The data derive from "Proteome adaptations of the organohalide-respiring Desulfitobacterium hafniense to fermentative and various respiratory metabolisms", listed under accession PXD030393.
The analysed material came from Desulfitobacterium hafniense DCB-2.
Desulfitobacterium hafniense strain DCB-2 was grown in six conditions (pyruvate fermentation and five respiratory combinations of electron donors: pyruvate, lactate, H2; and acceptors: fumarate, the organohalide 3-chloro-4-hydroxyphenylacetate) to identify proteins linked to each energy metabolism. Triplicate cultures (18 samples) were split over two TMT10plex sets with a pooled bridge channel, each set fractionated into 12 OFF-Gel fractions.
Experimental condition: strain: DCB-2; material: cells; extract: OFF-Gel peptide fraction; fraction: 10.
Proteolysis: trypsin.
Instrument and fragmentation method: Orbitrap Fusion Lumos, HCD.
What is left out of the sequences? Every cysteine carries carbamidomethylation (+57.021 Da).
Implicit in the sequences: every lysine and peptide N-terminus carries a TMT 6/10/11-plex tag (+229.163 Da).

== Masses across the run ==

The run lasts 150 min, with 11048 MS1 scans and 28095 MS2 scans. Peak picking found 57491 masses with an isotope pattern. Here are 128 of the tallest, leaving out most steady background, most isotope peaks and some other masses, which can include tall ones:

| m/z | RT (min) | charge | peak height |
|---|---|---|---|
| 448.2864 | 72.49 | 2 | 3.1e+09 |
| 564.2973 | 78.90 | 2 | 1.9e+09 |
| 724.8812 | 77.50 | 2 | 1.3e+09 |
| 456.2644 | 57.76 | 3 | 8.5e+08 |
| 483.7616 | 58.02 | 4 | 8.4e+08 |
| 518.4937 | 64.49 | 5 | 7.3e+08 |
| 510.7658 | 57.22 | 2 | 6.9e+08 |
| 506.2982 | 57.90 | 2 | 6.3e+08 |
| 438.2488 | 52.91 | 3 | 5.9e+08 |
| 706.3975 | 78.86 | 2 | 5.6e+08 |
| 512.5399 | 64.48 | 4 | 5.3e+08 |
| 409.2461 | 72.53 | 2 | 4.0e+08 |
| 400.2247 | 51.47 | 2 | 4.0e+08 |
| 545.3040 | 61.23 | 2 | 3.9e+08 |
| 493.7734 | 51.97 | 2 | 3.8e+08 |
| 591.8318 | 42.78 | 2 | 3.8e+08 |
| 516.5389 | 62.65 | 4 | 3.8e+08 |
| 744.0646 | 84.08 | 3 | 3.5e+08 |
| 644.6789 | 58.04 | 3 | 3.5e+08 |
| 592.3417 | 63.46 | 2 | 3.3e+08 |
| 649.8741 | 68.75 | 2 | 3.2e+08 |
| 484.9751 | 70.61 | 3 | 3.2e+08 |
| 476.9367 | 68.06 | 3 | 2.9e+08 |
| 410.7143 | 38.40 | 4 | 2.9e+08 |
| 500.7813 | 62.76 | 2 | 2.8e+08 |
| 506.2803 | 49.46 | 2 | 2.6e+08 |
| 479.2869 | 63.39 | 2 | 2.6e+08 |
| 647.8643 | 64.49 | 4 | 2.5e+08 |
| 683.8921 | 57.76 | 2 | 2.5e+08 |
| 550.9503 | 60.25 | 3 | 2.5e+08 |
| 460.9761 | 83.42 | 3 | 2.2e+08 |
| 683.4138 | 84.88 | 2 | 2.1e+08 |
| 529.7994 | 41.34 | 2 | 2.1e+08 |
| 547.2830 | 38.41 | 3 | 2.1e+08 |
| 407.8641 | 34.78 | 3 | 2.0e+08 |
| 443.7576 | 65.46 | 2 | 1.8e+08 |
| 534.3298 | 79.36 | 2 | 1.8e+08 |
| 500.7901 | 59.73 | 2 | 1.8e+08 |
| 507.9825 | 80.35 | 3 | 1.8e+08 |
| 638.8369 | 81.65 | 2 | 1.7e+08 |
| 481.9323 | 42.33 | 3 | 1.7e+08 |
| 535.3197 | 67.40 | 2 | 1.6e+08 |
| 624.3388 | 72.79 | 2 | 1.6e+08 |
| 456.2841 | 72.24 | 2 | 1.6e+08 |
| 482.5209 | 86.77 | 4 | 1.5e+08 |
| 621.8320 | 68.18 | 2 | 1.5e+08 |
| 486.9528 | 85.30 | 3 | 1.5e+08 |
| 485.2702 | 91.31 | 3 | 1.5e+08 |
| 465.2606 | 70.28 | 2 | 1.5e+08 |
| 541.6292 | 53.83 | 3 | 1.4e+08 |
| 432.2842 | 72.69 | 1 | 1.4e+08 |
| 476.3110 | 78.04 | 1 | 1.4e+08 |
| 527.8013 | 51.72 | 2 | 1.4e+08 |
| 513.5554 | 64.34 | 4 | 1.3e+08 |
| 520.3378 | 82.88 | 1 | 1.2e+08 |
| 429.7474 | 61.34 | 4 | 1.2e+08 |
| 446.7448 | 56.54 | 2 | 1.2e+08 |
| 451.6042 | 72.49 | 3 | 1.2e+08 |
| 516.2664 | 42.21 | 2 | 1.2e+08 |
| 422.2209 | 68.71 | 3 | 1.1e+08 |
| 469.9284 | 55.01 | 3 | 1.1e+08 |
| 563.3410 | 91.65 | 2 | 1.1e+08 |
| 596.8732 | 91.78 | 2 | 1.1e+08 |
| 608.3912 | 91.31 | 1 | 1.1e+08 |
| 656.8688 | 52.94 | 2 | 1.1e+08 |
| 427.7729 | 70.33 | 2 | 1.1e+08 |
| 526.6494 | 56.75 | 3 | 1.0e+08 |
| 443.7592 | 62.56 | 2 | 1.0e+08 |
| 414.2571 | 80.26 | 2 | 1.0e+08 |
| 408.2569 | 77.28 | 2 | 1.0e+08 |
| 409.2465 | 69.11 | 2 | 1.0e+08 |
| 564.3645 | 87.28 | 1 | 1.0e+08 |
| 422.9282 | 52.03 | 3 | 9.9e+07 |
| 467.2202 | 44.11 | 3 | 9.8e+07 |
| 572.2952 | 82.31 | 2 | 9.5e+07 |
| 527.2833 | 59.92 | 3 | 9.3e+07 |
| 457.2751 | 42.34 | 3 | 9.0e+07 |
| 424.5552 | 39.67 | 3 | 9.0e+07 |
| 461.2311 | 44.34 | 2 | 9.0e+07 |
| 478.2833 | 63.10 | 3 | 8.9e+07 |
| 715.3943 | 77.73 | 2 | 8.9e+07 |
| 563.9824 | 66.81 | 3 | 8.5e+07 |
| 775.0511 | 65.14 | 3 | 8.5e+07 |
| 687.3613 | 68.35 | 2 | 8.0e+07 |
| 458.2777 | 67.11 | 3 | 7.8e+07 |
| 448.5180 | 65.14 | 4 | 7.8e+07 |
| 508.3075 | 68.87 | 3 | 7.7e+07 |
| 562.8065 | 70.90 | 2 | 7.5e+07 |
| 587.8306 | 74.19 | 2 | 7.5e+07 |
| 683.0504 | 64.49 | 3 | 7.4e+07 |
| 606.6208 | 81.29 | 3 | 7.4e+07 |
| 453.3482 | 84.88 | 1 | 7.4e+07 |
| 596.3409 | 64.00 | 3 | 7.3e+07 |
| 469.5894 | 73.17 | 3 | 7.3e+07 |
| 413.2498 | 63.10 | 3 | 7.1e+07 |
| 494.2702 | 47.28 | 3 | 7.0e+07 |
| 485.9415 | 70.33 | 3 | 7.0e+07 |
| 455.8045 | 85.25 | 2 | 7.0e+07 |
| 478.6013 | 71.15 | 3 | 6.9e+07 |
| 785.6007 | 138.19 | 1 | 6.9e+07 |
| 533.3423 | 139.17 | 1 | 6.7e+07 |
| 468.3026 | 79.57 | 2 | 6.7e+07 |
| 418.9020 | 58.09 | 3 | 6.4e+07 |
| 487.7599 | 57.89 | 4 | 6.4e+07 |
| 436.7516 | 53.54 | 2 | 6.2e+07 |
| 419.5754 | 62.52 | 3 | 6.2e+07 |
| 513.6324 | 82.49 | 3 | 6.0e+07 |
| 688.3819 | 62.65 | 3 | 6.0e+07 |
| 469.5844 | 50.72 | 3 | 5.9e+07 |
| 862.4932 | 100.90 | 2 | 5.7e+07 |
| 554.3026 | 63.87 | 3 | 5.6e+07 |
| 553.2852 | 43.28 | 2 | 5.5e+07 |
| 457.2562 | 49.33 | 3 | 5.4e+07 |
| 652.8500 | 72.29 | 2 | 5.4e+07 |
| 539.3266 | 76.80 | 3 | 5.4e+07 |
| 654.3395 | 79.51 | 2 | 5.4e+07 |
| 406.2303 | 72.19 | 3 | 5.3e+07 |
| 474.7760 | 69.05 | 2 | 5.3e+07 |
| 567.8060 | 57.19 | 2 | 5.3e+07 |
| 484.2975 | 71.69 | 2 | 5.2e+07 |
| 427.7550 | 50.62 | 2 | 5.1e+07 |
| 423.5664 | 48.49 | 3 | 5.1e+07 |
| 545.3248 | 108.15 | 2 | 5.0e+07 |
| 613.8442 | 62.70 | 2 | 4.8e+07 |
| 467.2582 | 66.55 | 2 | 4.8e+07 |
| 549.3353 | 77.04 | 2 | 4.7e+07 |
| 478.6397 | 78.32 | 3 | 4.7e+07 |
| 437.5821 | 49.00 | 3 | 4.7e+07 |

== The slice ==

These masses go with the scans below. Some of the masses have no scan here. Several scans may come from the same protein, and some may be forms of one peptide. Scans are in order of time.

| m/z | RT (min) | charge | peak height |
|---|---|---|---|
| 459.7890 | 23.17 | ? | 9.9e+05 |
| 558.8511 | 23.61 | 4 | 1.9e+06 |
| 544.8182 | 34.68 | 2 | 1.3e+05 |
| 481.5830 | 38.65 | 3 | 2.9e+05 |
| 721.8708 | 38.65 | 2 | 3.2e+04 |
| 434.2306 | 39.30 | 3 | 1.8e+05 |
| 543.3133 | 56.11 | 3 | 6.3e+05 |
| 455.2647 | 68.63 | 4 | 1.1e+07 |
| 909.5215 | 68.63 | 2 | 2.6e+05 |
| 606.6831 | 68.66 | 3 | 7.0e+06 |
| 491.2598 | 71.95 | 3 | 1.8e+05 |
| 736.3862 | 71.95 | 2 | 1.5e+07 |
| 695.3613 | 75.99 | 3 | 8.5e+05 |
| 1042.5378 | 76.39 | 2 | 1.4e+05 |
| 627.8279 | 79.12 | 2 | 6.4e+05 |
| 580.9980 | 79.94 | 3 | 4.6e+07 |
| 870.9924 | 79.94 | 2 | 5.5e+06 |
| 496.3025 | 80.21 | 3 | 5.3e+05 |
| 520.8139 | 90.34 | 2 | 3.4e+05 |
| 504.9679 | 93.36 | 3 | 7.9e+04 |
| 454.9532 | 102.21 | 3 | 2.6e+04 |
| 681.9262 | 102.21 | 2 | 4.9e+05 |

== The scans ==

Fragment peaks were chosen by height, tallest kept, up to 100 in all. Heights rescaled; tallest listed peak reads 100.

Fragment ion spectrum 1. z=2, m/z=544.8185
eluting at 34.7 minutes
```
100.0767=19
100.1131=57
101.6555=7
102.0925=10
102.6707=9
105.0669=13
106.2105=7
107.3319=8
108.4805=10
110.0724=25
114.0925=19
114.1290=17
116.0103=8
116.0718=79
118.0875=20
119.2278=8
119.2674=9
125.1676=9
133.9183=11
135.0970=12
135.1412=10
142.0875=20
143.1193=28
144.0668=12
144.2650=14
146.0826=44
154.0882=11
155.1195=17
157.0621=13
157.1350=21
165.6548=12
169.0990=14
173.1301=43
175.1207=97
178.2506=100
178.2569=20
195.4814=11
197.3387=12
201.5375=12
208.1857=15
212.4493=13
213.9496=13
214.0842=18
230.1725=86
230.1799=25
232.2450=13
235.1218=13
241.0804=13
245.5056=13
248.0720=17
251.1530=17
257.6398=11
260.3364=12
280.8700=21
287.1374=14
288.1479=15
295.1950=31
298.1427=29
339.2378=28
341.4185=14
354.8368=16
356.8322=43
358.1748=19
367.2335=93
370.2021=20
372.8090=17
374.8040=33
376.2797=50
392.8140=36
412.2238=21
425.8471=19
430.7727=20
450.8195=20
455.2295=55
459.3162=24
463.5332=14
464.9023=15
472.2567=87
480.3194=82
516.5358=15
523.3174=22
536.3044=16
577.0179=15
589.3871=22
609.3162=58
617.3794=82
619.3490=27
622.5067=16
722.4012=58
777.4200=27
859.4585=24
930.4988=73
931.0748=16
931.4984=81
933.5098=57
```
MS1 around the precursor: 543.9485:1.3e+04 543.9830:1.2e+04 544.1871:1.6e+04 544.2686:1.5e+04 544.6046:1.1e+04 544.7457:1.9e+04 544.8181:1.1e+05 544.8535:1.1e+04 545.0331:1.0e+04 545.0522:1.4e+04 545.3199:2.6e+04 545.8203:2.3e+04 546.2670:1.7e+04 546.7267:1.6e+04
Assignments: 175.1207 y1 | 472.2567 y4 | 609.3162 y5 | 722.4012 y6 | 367.2335 b1 | 480.3194 b2 | 617.3794 b3 | 287.1374 y2-17 | 358.1748 y3-17 | 455.2295 y4-17 | 339.2378 a1 | 589.3871 a3 | 536.3044 precursor-17^2 | 298.1427 int. PAE | 110.0724 immonium H | 230.1725 tag ion
Peptide candidates:
1. HLHPAER, good, 85%
From: Tetraprenyl-beta-curcumene synthase (Dhaf_3343, B8G2L1)

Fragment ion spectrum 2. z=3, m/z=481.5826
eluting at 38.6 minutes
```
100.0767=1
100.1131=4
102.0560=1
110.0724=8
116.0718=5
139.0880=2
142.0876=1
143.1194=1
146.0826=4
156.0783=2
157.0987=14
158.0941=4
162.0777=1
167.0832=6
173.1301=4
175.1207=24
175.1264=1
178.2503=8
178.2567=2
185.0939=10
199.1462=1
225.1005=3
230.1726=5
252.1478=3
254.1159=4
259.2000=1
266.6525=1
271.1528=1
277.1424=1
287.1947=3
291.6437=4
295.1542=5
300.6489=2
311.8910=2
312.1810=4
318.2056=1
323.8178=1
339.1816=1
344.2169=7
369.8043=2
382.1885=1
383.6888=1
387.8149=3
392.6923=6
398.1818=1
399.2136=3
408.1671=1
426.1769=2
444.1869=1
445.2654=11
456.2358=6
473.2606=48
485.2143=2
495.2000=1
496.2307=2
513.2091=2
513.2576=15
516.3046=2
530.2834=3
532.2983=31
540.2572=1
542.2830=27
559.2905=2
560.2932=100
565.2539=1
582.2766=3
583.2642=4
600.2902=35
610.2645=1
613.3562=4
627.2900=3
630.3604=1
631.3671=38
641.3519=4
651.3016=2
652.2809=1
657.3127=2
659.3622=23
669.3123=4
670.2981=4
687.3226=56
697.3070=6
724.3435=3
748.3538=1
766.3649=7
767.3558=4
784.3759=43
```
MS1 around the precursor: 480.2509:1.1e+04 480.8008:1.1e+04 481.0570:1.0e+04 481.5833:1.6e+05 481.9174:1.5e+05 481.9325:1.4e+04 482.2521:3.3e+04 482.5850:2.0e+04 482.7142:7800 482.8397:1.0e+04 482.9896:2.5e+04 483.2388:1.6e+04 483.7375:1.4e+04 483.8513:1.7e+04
Assignments: 175.1207 y1 | 312.1810 y2 | 399.2136 y3 | 456.2358 y4 | 513.2576 y5 | 600.2902 y6 | 300.6489 y6^2 | 687.3226 y7 | 784.3759 y8 | 392.6923 y8^2 | 287.1947 b1 | 344.2169 b2 | 473.2606 b3 | 560.2932 b4 | 659.3622 b5 | 158.0941 y1-17 | 295.1542 y2-17 | 382.1885 y3-17 | 496.2307 y5-17 | 582.2766 y6-18 | 583.2642 y6-17 | 291.6437 y6-18^2 | 669.3123 y7-18 | 670.2981 y7-17 | 766.3649 y8-18 | 767.3558 y8-17 | 383.6888 y8-18^2 | 542.2830 b4-18 | 641.3519 b5-18 | 259.2000 a1 | 445.2654 a3 | 532.2983 a4 | 631.3671 a5 | 157.0987 int. PS-28 | 167.0832 int. PS-18 | 185.0939 int. PS | 225.1005 int. SH | 110.0724 immonium H | 230.1726 tag ion
Peptide candidates:
1. GGQ(deam)SVPSSGGSHR, firm, 99%
From: Peptidase U62 modulator of DNA gyrase (Dhaf_4088, B8FT81)

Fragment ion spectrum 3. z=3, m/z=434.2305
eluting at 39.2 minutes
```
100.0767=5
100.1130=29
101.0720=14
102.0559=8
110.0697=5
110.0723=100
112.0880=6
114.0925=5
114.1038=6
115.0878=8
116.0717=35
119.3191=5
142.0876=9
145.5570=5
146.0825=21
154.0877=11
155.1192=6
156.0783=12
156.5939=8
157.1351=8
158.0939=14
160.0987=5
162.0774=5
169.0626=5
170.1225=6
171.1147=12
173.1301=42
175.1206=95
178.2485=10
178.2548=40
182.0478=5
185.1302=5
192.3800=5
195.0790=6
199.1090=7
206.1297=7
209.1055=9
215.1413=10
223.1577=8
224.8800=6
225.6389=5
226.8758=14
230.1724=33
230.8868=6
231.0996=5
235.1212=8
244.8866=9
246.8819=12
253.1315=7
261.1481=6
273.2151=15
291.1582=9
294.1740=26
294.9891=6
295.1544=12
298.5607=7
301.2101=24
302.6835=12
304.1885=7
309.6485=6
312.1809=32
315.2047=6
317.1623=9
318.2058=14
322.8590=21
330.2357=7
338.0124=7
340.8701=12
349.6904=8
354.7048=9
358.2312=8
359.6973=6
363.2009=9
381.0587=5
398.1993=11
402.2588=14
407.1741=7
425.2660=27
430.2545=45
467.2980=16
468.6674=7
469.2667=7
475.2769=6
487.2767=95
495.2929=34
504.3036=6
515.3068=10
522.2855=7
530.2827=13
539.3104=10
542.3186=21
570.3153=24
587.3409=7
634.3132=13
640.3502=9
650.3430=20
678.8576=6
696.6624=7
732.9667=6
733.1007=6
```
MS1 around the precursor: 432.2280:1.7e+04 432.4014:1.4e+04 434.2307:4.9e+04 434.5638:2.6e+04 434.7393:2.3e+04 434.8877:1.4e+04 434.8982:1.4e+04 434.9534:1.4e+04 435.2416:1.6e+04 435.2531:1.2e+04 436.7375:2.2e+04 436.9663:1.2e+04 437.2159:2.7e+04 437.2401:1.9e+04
Assignments: 175.1206 y1 | 312.1809 y2 | 156.5939 y2^2 | 425.2660 y3 | 539.3104 y4 | 301.2101 b1 | 430.2545 b2 | 487.2767 b3 | 634.3132 b4 | 158.0939 y1-17 | 295.1544 y2-17 | 522.2855 y4-17 | 650.3430 y5-17 | 469.2667 b3-18 | 570.3153 b4-64 | 273.2151 a1 | 402.2588 a2 | 101.0720 immonium Q | 102.0559 immonium E | 110.0723 immonium H | 112.0880 immonium R-17 | 230.1724 tag ion
Peptide candidates:
1. AEGM(ox)QNLHR, firm, 99%
From: 4-hydroxy-3-methylbut-2-enyl diphosphate reductase (ispH, B8G2Q3)

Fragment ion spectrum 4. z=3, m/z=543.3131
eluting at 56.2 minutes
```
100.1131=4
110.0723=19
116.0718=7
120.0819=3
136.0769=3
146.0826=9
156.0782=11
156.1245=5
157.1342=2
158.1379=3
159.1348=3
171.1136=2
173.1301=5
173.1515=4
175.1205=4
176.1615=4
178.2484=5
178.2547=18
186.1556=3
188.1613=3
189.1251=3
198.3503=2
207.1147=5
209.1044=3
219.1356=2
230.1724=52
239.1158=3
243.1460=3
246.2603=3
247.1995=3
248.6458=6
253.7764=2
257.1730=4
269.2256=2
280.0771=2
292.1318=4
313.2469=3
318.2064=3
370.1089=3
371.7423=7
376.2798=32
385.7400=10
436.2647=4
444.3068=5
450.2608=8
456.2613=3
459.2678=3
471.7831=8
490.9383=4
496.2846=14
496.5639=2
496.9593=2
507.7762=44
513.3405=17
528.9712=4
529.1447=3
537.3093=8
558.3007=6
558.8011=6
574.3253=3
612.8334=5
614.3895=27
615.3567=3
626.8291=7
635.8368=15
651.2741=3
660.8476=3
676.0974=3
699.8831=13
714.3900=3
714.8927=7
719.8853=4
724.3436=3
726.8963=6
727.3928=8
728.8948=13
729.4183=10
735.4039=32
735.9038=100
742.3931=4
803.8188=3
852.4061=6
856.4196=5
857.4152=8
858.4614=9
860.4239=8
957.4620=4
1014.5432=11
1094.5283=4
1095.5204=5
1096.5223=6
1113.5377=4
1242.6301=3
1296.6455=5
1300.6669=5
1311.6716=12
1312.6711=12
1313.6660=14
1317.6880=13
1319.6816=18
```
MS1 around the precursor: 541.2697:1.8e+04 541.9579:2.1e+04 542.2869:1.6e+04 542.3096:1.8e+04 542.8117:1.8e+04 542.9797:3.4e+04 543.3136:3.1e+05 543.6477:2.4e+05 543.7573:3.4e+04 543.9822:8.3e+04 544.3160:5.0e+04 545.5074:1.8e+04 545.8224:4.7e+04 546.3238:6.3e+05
Assignments: 376.2798 y1 | 513.3405 y2 | 257.1730 y2^2 | 614.3895 y3 | 729.4183 y4 | 858.4614 y5 | 1014.5432 b7 | 626.8291 b9^2 | 537.3093 precursor-18^3 | 110.0723 immonium H | 230.1724 tag ion
Peptide candidates:
1. IGEIQEDTHK, firm, 98%
From: Methyl-accepting chemotaxis sensory transducer with Cache sensor (Dhaf_0079, B8FY43)

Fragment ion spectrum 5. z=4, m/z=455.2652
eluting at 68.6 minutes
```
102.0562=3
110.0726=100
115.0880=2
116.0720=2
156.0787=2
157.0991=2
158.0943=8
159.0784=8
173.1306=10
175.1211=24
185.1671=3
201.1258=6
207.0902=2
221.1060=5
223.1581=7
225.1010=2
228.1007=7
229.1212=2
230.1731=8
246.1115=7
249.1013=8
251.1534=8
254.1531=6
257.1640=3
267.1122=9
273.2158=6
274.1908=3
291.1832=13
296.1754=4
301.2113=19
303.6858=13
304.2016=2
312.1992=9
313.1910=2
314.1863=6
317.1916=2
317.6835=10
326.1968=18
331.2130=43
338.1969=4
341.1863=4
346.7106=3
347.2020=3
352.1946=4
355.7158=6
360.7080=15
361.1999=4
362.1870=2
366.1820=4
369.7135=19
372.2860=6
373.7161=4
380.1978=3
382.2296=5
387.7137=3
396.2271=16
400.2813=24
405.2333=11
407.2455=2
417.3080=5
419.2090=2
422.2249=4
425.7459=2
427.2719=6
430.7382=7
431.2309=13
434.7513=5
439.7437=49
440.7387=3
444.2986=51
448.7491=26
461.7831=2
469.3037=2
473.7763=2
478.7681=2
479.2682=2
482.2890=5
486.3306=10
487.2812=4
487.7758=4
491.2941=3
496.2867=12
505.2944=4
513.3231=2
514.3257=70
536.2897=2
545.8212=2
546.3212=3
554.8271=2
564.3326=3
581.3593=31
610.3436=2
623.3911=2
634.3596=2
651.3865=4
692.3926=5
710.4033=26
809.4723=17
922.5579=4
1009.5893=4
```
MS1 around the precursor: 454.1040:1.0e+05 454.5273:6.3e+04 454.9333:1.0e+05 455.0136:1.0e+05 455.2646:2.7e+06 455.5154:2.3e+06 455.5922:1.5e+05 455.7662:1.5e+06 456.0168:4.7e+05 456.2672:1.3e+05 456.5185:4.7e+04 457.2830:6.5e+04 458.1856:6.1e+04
Assignments: 175.1211 y1 | 274.1908 y2 | 331.2130 y3 | 444.2986 y4 | 581.3593 y5 | 291.1832 y5^2 | 710.4033 y6 | 809.4723 y7 | 922.5579 y8 | 461.7831 y8^2 | 1009.5893 y9 | 301.2113 b1 | 400.2813 b2 | 514.3257 b3 | 651.3865 b4 | 326.1968 b4^2 | 369.7135 b5^2 | 405.2333 b6^2 | 448.7491 b7^2 | 505.2944 b8^2 | 554.8271 b9^2 | 158.0943 y1-17 | 257.1640 y2-17 | 314.1863 y3-17 | 427.2719 y4-17 | 564.3326 y5-17 | 692.3926 y6-18 | 634.3596 b4-17 | 317.1916 b4-18^2 | 317.6835 b4-17^2 | 360.7080 b5-18^2 | 361.1999 b5-17^2 | 396.2271 b6-18^2 | 439.7437 b7-18^2 | 496.2867 b8-18^2 | 545.8212 b9-18^2 | 610.3436 b10-18^2 | 273.2158 a1 | 372.2860 a2 | 486.3306 a3 | 623.3911 a4 | 157.0991 int. GV | 159.0784 int. SA | 173.1306 int. SL-28 | 201.1258 int. SL | 207.0902 int. HS-18 | 223.1581 int. HL-28 | 225.1010 int. HS | 228.1007 int. SAS-18 | 229.1212 int. VE | 246.1115 int. SAS | 249.1013 int. EH-18 | 251.1534 int. HL | 267.1122 int. EH | 362.1870 int. EHL-18 | 366.1820 int. VEH | 380.1978 int. EHL | 407.2455 int. HLGV | 479.2682 int. LVEH | 102.0562 immonium E | 110.0726 immonium H | 230.1731 tag ion
Peptide candidates:
1. AVNHSASLVEHLGVR, firm, 99%
From: Methyl-accepting chemotaxis sensory transducer with Cache sensor (Dhaf_0079, B8FY43)

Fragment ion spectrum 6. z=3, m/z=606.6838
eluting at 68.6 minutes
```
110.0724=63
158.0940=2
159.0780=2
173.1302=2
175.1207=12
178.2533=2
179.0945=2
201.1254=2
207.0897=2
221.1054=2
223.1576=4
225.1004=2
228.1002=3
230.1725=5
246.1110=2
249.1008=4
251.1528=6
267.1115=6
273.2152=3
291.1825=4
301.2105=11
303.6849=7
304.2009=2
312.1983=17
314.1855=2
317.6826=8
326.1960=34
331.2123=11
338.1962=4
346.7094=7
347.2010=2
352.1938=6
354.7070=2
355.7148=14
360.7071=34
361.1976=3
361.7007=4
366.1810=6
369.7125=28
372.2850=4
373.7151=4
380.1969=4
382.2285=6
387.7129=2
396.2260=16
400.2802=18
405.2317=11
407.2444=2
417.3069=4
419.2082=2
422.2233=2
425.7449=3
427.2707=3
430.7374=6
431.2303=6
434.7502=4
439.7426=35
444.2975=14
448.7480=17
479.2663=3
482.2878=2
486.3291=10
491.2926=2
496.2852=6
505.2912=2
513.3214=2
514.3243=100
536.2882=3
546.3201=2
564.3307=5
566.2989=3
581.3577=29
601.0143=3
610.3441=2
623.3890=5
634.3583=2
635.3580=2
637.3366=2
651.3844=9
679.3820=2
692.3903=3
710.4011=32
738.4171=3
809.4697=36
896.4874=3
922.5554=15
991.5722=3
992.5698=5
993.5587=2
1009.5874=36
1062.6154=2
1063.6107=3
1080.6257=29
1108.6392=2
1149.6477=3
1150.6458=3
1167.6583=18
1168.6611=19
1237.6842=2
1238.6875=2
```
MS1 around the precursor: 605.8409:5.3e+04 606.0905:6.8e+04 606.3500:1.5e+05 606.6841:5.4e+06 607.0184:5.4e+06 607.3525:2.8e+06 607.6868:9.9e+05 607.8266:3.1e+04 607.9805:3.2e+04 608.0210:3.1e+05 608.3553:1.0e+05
The same neutral mass as scan 5, at another charge and at about the same time. Shared peaks include scan 5's y3, y4, y5, y5^2, y6, y7, y8 and y9.
Assignments: 175.1207 y1 | 331.2123 y3 | 444.2975 y4 | 581.3577 y5 | 291.1825 y5^2 | 710.4011 y6 | 809.4697 y7 | 922.5554 y8 | 1009.5874 y9 | 1080.6257 y10 | 1167.6583 y11 | 301.2105 b1 | 400.2802 b2 | 514.3243 b3 | 651.3844 b4 | 326.1960 b4^2 | 738.4171 b5 | 369.7125 b5^2 | 405.2317 b6^2 | 896.4874 b7 | 448.7480 b7^2 | 505.2912 b8^2 | 1108.6392 b9 | 1237.6842 b10 | 158.0940 y1-17 | 314.1855 y3-17 | 427.2707 y4-17 | 564.3307 y5-17 | 692.3903 y6-18 | 991.5722 y9-18 | 992.5698 y9-17 | 1062.6154 y10-18 | 1149.6477 y11-18 | 634.3583 b4-17 | 317.6826 b4-17^2 | 360.7071 b5-18^2 | 361.1976 b5-17^2 | 396.2260 b6-18^2 | 439.7426 b7-18^2 | 496.2852 b8-18^2 | 610.3441 b10-18^2 | 273.2152 a1 | 372.2850 a2 | 486.3291 a3 | 623.3890 a4 | 601.0143 precursor-17^3 | 159.0780 int. SA | 173.1302 int. SL-28 | 201.1254 int. SL | 207.0897 int. HS-18 | 223.1576 int. HL-28 | 225.1004 int. HS | 228.1002 int. SAS-18 | 246.1110 int. SAS | 249.1008 int. EH-18 | 251.1528 int. HL | 267.1115 int. EH | 366.1810 int. VEH | 380.1969 int. EHL | 407.2444 int. HLGV | 479.2663 int. LVEH | 110.0724 immonium H | 230.1725 tag ion | 1150.6458 y11-18+i | 1168.6611 y11+i | 1238.6875 b10+i
Peptide candidates:
1. AVNHSASLVEHLGVR, firm, 99%
From: Methyl-accepting chemotaxis sensory transducer with Cache sensor (Dhaf_0079, B8FY43)

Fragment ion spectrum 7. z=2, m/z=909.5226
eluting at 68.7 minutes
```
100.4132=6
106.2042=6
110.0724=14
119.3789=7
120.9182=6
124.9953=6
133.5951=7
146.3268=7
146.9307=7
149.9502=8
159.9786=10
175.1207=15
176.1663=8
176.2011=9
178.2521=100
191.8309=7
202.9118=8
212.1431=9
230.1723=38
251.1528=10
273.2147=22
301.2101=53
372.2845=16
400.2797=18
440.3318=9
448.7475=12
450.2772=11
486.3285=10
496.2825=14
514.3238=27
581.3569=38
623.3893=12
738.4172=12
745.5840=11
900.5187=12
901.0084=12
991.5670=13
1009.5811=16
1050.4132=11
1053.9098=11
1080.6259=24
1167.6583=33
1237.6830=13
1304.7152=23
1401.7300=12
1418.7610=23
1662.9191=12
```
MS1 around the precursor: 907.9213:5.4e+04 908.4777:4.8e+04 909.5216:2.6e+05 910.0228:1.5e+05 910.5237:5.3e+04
Same neutral mass as scan 5, at another charge and at about the same time. Recurring here: that scan's b1, b2, b3, b7^2, y1 and y5.
Assignments: 175.1207 y1 | 581.3569 y5 | 1080.6259 y10 | 1167.6583 y11 | 1304.7152 y12 | 1418.7610 y13 | 301.2101 b1 | 400.2797 b2 | 514.3238 b3 | 738.4172 b5 | 448.7475 b7^2 | 1009.5811 b8 | 1237.6830 b10 | 1401.7300 y13-17 | 991.5670 b8-18 | 496.2825 b8-18^2 | 273.2147 a1 | 372.2845 a2 | 486.3285 a3 | 900.5187 precursor-18^2 | 901.0084 precursor-17^2 | 251.1528 int. HL | 110.0724 immonium H | 230.1723 tag ion
Peptide candidates:
1. AVNHSASLVEHLGVR, firm, 99%
From: Methyl-accepting chemotaxis sensory transducer with Cache sensor (Dhaf_0079, B8FY43)

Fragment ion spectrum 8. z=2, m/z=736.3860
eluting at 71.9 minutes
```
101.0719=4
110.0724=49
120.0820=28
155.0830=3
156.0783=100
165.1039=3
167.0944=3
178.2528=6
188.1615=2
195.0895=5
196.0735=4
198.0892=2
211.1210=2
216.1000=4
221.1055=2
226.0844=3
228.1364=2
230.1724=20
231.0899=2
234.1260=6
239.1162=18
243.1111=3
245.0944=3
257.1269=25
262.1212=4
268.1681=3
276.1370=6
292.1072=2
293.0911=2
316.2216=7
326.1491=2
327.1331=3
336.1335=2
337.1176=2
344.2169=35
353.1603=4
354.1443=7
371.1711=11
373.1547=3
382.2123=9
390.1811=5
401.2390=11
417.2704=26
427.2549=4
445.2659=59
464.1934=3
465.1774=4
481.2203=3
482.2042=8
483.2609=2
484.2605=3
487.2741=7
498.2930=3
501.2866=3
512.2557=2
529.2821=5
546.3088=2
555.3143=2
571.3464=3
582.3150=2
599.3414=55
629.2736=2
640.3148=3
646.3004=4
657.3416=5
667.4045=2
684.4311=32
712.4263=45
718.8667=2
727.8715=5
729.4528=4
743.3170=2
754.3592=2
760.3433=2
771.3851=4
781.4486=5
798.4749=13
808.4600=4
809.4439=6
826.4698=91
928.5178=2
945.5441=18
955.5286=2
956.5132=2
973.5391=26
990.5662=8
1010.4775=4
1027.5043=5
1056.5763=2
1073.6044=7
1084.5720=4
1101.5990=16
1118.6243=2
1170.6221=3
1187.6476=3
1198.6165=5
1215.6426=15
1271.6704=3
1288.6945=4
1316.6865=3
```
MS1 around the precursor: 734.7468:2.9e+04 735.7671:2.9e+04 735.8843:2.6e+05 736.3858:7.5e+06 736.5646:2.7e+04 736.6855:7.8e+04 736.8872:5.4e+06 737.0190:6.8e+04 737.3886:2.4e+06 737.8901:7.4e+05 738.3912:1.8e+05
Assignments: 156.0783 y1 | 257.1269 y2 | 371.1711 y3 | 646.3004 y5 | 760.3433 y6 | 1027.5043 y9 | 344.2169 b1 | 445.2659 b2 | 599.3414 b4 | 712.4263 b5 | 826.4698 b6 | 973.5391 b7 | 1101.5990 b8 | 1215.6426 b9 | 1316.6865 b10 | 239.1162 y2-18 | 353.1603 y3-18 | 354.1443 y3-17 | 481.2203 y4-18 | 482.2042 y4-17 | 629.2736 y5-17 | 743.3170 y6-17 | 1010.4775 y9-17 | 427.2549 b2-18 | 582.3150 b4-17 | 808.4600 b6-18 | 809.4439 b6-17 | 955.5286 b7-18 | 956.5132 b7-17 | 1084.5720 b8-17 | 1198.6165 b9-17 | 316.2216 a1 | 417.2704 a2 | 571.3464 a4 | 684.4311 a5 | 798.4749 a6 | 945.5441 a7 | 1073.6044 a8 | 1187.6476 a9 | 1288.6945 a10 | 727.8715 precursor-17^2 | 155.0830 int. PG | 198.0892 int. NT-18 | 216.1000 int. NT | 228.1364 int. LN | 234.1260 int. NF-28 | 243.1111 int. QN | 262.1212 int. NF | 268.1681 int. PGL | 276.1370 int. FQ | 382.2123 int. PGLN | 390.1811 int. NFQ | 529.2821 int. PGLNF | 657.3416 int. PGLNFQ | 101.0719 immonium Q | 110.0724 immonium H | 120.0820 immonium F | 230.1724 tag ion
Peptide candidates:
1. NTPGLNFQNTH, firm, 99%
From: CBS domain containing protein (Dhaf_3340, B8G2K8)

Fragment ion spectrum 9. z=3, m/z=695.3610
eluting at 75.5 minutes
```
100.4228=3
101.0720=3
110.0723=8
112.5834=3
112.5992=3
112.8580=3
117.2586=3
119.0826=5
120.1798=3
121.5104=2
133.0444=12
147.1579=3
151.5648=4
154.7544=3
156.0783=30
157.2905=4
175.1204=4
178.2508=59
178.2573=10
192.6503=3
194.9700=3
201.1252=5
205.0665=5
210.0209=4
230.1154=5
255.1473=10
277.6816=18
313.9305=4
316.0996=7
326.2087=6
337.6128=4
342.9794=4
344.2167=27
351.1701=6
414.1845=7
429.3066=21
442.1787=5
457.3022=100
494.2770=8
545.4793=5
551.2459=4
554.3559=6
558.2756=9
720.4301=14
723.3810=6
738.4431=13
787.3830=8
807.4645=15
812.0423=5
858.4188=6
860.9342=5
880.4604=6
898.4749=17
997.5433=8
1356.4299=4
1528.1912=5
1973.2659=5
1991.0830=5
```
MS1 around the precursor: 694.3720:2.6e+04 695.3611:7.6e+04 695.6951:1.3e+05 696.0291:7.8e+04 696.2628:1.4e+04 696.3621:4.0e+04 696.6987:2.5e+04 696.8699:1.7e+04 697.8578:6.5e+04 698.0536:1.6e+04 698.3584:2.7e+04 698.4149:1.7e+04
Assignments: 156.0783 y1 | 255.1473 y2 | 558.2756 y5 | 787.3830 y7 | 858.4188 y8 | 344.2167 b1 | 457.3022 b2 | 554.3559 b3 | 738.4431 b5 | 898.4749 b6 | 997.5433 b7 | 494.2770 y5-64 | 723.3810 y7-64 | 720.4301 b5-18 | 880.4604 b6-18 | 429.3066 a2 | 201.1252 int. VT | 205.0665 int. GM(ox) | 230.1154 int. TQ | 442.1787 int. PPSC | 101.0720 immonium Q | 110.0723 immonium H | 133.0444 immonium C(cam)
Peptide candidates:
1. NLPPSCVTQATQGM(ox)VVH, firm, 99%
From: 4Fe-4S ferredoxin, iron-sulphur binding, conserved site (Dhaf_3777, B8FRN3)

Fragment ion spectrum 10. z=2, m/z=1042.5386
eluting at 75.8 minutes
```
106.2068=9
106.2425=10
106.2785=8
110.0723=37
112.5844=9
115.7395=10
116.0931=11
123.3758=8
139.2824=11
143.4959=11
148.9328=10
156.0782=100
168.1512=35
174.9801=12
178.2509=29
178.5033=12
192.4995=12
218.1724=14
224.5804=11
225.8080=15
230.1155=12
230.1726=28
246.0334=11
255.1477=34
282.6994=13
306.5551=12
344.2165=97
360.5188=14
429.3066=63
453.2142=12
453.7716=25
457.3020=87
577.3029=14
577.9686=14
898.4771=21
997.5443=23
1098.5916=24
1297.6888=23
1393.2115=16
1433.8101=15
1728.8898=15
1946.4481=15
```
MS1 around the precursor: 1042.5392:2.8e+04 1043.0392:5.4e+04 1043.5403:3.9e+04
The same neutral mass as scan 9, in a different charge state and at about the same time. Shared peaks include scan 9's b1, b2, b6, b7, y1 and y2.
Assignments: 156.0782 y1 | 255.1477 y2 | 344.2165 b1 | 457.3020 b2 | 898.4771 b6 | 997.5443 b7 | 1098.5916 b8 | 1297.6888 b10 | 429.3066 a2 | 230.1155 int. TQ | 110.0723 immonium H | 230.1726 tag ion
Peptide candidates:
1. NLPPSCVTQATQGM(ox)VVH, firm, 99%
From: 4Fe-4S ferredoxin, iron-sulphur binding, conserved site (Dhaf_3777, B8FRN3)

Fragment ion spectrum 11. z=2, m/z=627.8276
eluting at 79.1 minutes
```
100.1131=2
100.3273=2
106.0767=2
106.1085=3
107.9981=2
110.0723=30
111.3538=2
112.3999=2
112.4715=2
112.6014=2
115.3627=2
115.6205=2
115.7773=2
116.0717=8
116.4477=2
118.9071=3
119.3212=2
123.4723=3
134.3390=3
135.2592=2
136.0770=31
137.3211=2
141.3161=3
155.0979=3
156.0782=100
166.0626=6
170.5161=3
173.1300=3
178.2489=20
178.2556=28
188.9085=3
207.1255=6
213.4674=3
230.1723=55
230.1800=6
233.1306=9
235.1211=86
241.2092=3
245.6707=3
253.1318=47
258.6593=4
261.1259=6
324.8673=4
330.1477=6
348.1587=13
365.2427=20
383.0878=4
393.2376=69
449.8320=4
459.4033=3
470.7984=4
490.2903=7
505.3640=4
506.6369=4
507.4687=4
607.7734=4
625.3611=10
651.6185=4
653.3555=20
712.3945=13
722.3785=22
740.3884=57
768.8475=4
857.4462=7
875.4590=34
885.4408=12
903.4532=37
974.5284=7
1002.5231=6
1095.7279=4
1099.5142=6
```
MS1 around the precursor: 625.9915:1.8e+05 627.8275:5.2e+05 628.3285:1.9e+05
Assignments: 156.0782 y1 | 253.1318 y2 | 393.2376 b1 | 490.2903 b2 | 653.3555 b3 | 740.3884 b4 | 903.4532 b5 | 1002.5231 b6 | 235.1211 y2-18 | 722.3785 b4-18 | 885.4408 b5-18 | 365.2427 a1 | 625.3611 a3 | 712.3945 a4 | 875.4590 a5 | 974.5284 a6 | 233.1306 int. PY-28 | 261.1259 int. PY | 330.1477 int. PYS-18 | 348.1587 int. PYS | 110.0723 immonium H | 136.0770 immonium Y | 230.1723 tag ion
Peptide candidates:
1. YPYSYVPH, firm, 99%
From: Thioredoxin (Dhaf_1823, B8FQH6)

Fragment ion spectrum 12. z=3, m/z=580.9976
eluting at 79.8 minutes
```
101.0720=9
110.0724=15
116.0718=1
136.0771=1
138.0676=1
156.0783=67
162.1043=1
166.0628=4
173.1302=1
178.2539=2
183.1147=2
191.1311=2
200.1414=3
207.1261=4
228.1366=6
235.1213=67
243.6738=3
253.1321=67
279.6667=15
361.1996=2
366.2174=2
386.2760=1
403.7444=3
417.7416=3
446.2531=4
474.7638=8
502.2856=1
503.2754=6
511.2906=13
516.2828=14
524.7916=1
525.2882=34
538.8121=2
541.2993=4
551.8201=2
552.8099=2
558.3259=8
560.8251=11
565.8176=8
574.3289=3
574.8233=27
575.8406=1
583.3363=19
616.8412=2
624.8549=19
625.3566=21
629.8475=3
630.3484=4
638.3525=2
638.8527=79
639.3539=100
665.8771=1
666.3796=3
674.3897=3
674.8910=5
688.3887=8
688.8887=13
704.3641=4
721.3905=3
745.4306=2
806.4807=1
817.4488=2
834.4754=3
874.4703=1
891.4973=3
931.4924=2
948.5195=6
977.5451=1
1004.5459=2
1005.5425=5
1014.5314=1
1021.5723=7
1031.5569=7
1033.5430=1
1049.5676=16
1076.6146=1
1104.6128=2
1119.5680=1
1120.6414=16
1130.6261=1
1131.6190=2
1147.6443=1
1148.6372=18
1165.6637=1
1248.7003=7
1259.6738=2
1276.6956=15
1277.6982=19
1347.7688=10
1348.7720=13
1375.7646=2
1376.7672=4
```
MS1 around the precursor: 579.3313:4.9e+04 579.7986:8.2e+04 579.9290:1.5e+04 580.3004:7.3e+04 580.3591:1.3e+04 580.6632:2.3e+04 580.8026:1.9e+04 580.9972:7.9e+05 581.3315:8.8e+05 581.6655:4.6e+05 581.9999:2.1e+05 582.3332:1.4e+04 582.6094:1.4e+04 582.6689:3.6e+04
Assignments: 156.0783 y1 | 253.1321 y2 | 366.2174 y3 | 386.2760 b1 | 558.3259 b3 | 279.6667 b3^2 | 721.3905 b4 | 361.1996 b4^2 | 834.4754 b5 | 417.7416 b5^2 | 891.4973 b6 | 446.2531 b6^2 | 948.5195 b7 | 474.7638 b7^2 | 1049.5676 b8 | 525.2882 b8^2 | 1148.6372 b9 | 574.8233 b9^2 | 1276.6956 b10 | 638.8527 b10^2 | 1375.7646 b11 | 688.3887 b11^2 | 138.0676 y1-18 | 235.1213 y2-18 | 502.2856 y10-17^2 | 541.2993 b3-17 | 704.3641 b4-17 | 817.4488 b5-17 | 874.4703 b6-17 | 931.4924 b7-17 | 1031.5569 b8-18 | 516.2828 b8-18^2 | 1130.6261 b9-18 | 1131.6190 b9-17 | 565.8176 b9-18^2 | 1259.6738 b10-17 | 629.8475 b10-18^2 | 806.4807 a5 | 1021.5723 a8 | 1120.6414 a9 | 1248.7003 a10 | 1347.7688 a11 | 200.1414 int. VQ-28 | 228.1366 int. VQ | 101.0720 immonium Q | 110.0724 immonium H | 136.0771 immonium Y | 630.3484 b10-18^2+i | 639.3539 b10^2+i | 688.8887 b11^2+i | 1277.6982 b10+i | 1348.7720 a11+i
Peptide candidates:
1. RGDYLGGTVQVIPH, firm, 99%
From: CTP synthase (pyrG, Q24MK9)

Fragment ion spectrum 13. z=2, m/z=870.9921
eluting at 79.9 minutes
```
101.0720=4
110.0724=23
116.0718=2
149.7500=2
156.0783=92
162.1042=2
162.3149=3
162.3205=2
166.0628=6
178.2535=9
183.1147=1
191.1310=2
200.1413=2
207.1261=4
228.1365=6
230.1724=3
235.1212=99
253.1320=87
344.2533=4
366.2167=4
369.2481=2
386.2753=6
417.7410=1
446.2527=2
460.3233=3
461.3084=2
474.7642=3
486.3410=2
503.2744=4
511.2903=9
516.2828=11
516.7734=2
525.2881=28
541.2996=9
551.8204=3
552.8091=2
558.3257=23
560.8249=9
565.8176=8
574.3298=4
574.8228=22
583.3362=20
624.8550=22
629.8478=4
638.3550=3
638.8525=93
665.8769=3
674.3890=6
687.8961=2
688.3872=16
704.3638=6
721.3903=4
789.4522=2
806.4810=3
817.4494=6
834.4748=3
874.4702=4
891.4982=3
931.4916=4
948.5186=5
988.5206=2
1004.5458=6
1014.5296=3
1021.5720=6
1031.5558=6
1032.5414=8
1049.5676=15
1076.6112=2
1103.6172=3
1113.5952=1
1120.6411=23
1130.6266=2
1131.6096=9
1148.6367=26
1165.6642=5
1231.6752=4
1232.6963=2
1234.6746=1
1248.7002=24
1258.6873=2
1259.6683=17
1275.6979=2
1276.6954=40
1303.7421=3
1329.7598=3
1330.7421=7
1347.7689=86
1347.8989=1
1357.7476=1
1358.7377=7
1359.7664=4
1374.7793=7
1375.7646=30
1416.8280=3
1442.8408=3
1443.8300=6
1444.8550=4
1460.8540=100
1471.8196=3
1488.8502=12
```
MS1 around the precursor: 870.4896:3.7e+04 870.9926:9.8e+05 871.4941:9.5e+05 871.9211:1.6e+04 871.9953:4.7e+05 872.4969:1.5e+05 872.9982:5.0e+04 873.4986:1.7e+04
The same neutral mass as scan 12, in a different charge state and at about the same time. The peaks in common include scan 12's b9^2, b10, b10^2, b11, b11^2, y1, y2 and y3.
Assignments: 156.0783 y1 | 253.1320 y2 | 366.2167 y3 | 386.2753 b1 | 558.3257 b3 | 721.3903 b4 | 834.4748 b5 | 891.4982 b6 | 948.5186 b7 | 474.7642 b7^2 | 1049.5676 b8 | 525.2881 b8^2 | 1148.6367 b9 | 574.8228 b9^2 | 1276.6954 b10 | 638.8525 b10^2 | 1375.7646 b11 | 688.3872 b11^2 | 1488.8502 b12 | 235.1212 y2-18 | 541.2996 b3-17 | 704.3638 b4-17 | 817.4494 b5-17 | 874.4702 b6-17 | 931.4916 b7-17 | 1031.5558 b8-18 | 1032.5414 b8-17 | 516.2828 b8-18^2 | 516.7734 b8-17^2 | 1130.6266 b9-18 | 1131.6096 b9-17 | 565.8176 b9-18^2 | 1258.6873 b10-18 | 1259.6683 b10-17 | 629.8478 b10-18^2 | 1357.7476 b11-18 | 1358.7377 b11-17 | 1471.8196 b12-17 | 806.4810 a5 | 1021.5720 a8 | 1120.6411 a9 | 1248.7002 a10 | 1347.7689 a11 | 1460.8540 a12 | 200.1413 int. VQ-28 | 228.1365 int. VQ | 101.0720 immonium Q | 110.0724 immonium H | 230.1724 tag ion
Peptide candidates:
1. RGDYLGGTVQVIPH, firm, 99%
From: CTP synthase (pyrG, Q24MK9)

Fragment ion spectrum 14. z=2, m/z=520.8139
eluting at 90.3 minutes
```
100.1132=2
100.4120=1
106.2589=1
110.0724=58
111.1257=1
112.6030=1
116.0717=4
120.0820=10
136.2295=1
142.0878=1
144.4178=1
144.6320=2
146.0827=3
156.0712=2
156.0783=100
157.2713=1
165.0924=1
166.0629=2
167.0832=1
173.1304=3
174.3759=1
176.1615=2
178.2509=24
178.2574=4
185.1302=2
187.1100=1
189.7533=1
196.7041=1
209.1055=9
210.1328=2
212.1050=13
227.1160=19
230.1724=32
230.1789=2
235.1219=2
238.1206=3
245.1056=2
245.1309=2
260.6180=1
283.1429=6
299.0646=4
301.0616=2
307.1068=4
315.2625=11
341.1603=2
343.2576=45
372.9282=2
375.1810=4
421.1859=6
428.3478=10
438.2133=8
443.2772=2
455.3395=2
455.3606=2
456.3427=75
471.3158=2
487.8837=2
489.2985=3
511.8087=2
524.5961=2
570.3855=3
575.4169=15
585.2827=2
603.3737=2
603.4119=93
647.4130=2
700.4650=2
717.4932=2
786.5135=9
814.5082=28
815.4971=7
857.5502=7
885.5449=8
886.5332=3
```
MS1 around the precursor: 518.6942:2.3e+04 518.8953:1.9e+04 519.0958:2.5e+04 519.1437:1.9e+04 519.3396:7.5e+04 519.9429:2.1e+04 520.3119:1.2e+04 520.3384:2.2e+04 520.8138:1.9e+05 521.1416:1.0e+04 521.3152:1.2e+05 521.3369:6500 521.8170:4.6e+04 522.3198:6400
Assignments: 156.0783 y1 | 227.1160 y2 | 341.1603 y3 | 438.2133 y4 | 585.2827 y5 | 343.2576 b1 | 456.3427 b2 | 603.4119 b3 | 700.4650 b4 | 814.5082 b5 | 885.5449 b6 | 209.1055 y2-18 | 421.1859 y4-17 | 315.2625 a1 | 428.3478 a2 | 575.4169 a3 | 786.5135 a5 | 857.5502 a6 | 511.8087 precursor-18^2 | 212.1050 int. PN | 245.1309 int. FP | 283.1429 int. PNA | 110.0724 immonium H | 120.0820 immonium F | 230.1724 tag ion
Peptide candidates:
1. LLFPNAH, firm, 99%
From: ATP-dependent DNA helicase replicase (Dhaf_2268, B8FST8)

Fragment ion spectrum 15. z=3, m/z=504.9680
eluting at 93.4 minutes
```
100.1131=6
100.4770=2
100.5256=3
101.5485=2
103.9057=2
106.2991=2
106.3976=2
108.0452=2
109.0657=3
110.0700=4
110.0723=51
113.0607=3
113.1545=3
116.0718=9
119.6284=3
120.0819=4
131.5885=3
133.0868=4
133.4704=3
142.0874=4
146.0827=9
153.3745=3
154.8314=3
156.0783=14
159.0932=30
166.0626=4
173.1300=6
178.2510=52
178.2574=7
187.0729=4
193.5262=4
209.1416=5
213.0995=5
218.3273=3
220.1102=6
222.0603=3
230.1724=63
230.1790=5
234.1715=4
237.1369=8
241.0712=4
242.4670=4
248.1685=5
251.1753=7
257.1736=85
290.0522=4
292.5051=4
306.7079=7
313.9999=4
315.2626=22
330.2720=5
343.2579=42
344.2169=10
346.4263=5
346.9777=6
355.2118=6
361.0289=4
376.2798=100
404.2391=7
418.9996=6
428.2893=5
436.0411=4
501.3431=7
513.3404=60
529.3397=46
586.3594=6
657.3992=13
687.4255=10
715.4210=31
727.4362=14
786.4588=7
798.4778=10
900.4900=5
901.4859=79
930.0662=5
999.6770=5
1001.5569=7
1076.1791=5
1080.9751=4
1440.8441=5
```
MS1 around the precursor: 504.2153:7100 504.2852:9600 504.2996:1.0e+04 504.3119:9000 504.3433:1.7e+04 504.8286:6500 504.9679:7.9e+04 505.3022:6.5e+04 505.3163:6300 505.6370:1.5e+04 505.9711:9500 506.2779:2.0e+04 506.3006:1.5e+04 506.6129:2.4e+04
Assignments: 376.2798 y1 | 513.3404 y2 | 257.1736 y2^2 | 306.7079 y3^2 | 727.4362 y4 | 798.4778 y5 | 343.2579 b1 | 529.3397 b2 | 715.4210 b3 | 786.4588 b4 | 901.4859 b5 | 315.2626 a1 | 501.3431 a2 | 687.4255 a3 | 187.0729 int. AD | 209.1416 int. VH-28 | 237.1369 int. VH | 110.0723 immonium H | 159.0932 immonium W | 230.1724 tag ion
Peptide candidates:
1. IWWADVHK, firm, 99%
From: Transcriptional regulator, XRE family (Dhaf_0242, B8G0P1)

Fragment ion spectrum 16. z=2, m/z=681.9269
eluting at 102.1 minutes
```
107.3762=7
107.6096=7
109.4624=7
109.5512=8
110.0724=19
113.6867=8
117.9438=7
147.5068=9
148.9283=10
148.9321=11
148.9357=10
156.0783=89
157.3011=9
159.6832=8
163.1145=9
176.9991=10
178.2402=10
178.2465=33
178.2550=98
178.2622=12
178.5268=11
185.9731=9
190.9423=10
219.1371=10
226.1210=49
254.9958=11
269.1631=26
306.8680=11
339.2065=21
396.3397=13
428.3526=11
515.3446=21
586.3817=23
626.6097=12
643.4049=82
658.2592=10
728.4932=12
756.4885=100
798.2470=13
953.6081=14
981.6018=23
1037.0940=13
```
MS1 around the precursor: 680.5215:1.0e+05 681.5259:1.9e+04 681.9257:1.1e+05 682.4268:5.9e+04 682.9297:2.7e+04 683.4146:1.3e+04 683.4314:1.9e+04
Assignments: 156.0783 y1 | 269.1631 y2 | 515.3446 b3 | 586.3817 b4 | 643.4049 b5 | 756.4885 b6 | 981.6018 b8 | 728.4932 a6 | 953.6081 a8 | 226.1210 int. PQ | 339.2065 int. LPQ | 110.0724 immonium H
Peptide candidates:
1. TLAAGLPQILH, firm, 99%
From: Ferredoxin (Dhaf_3310, B8G2H8)

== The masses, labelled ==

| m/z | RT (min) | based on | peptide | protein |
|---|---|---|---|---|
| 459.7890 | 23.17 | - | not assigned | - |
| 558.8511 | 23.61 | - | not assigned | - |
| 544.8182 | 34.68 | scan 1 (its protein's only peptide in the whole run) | HLHPAER | Tetraprenyl-beta-curcumene synthase (B8G2L1) (rests on one peptide) |
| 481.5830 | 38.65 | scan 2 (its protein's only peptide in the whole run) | GGQ(deam)SVPSSGGSHR | Peptidase U62 modulator of DNA gyrase (B8FT81) (rests on one peptide) |
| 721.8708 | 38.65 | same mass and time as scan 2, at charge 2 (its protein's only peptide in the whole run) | GGQ(deam)SVPSSGGSHR | Peptidase U62 modulator of DNA gyrase (B8FT81) (rests on one peptide) |
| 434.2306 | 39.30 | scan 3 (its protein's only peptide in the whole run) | AEGM(ox)QNLHR | ispH (rests on one peptide) |
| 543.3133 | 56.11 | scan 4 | IGEIQEDTHK | Methyl-accepting chemotaxis sensory transducer with Cache sensor (B8FY43) |
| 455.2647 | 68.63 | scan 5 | AVNHSASLVEHLGVR | Methyl-accepting chemotaxis sensory transducer with Cache sensor (B8FY43) |
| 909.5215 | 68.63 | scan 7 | AVNHSASLVEHLGVR | Methyl-accepting chemotaxis sensory transducer with Cache sensor (B8FY43) |
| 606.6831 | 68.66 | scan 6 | AVNHSASLVEHLGVR | Methyl-accepting chemotaxis sensory transducer with Cache sensor (B8FY43) |
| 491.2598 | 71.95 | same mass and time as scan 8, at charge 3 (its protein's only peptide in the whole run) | NTPGLNFQNTH | CBS domain containing protein (B8G2K8) (rests on one peptide) |
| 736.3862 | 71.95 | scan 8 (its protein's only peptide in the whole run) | NTPGLNFQNTH | CBS domain containing protein (B8G2K8) (rests on one peptide) |
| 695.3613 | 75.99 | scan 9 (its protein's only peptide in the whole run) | NLPPSCVTQATQGM(ox)VVH | 4Fe-4S ferredoxin, iron-sulphur binding, conserved site (B8FRN3) (rests on one peptide) |
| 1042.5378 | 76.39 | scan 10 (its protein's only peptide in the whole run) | NLPPSCVTQATQGM(ox)VVH | 4Fe-4S ferredoxin, iron-sulphur binding, conserved site (B8FRN3) (rests on one peptide) |
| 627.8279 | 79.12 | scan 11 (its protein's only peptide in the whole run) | YPYSYVPH | Thioredoxin (B8FQH6) (rests on one peptide) |
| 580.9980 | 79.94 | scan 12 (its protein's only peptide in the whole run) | RGDYLGGTVQVIPH | pyrG (rests on one peptide) |
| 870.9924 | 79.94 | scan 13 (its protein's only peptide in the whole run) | RGDYLGGTVQVIPH | pyrG (rests on one peptide) |
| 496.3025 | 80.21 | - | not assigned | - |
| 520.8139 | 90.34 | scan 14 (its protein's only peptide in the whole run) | LLFPNAH | ATP-dependent DNA helicase replicase (B8FST8) (rests on one peptide) |
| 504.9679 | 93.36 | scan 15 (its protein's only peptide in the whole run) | IWWADVHK | Transcriptional regulator, XRE family (B8G0P1) (rests on one peptide) |
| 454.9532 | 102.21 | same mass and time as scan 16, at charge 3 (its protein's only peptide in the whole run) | TLAAGLPQILH | Ferredoxin (B8G2H8) (rests on one peptide) |
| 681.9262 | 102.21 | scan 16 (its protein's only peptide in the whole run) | TLAAGLPQILH | Ferredoxin (B8G2H8) (rests on one peptide) |

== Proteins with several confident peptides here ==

- Scans 4, 5, 6 and 7: 2 peptides of Methyl-accepting chemotaxis sensory transducer with Cache sensor (Dhaf_0079, B8FY43). These scans cover residues 386-400 and 464-473 of its 588 residues.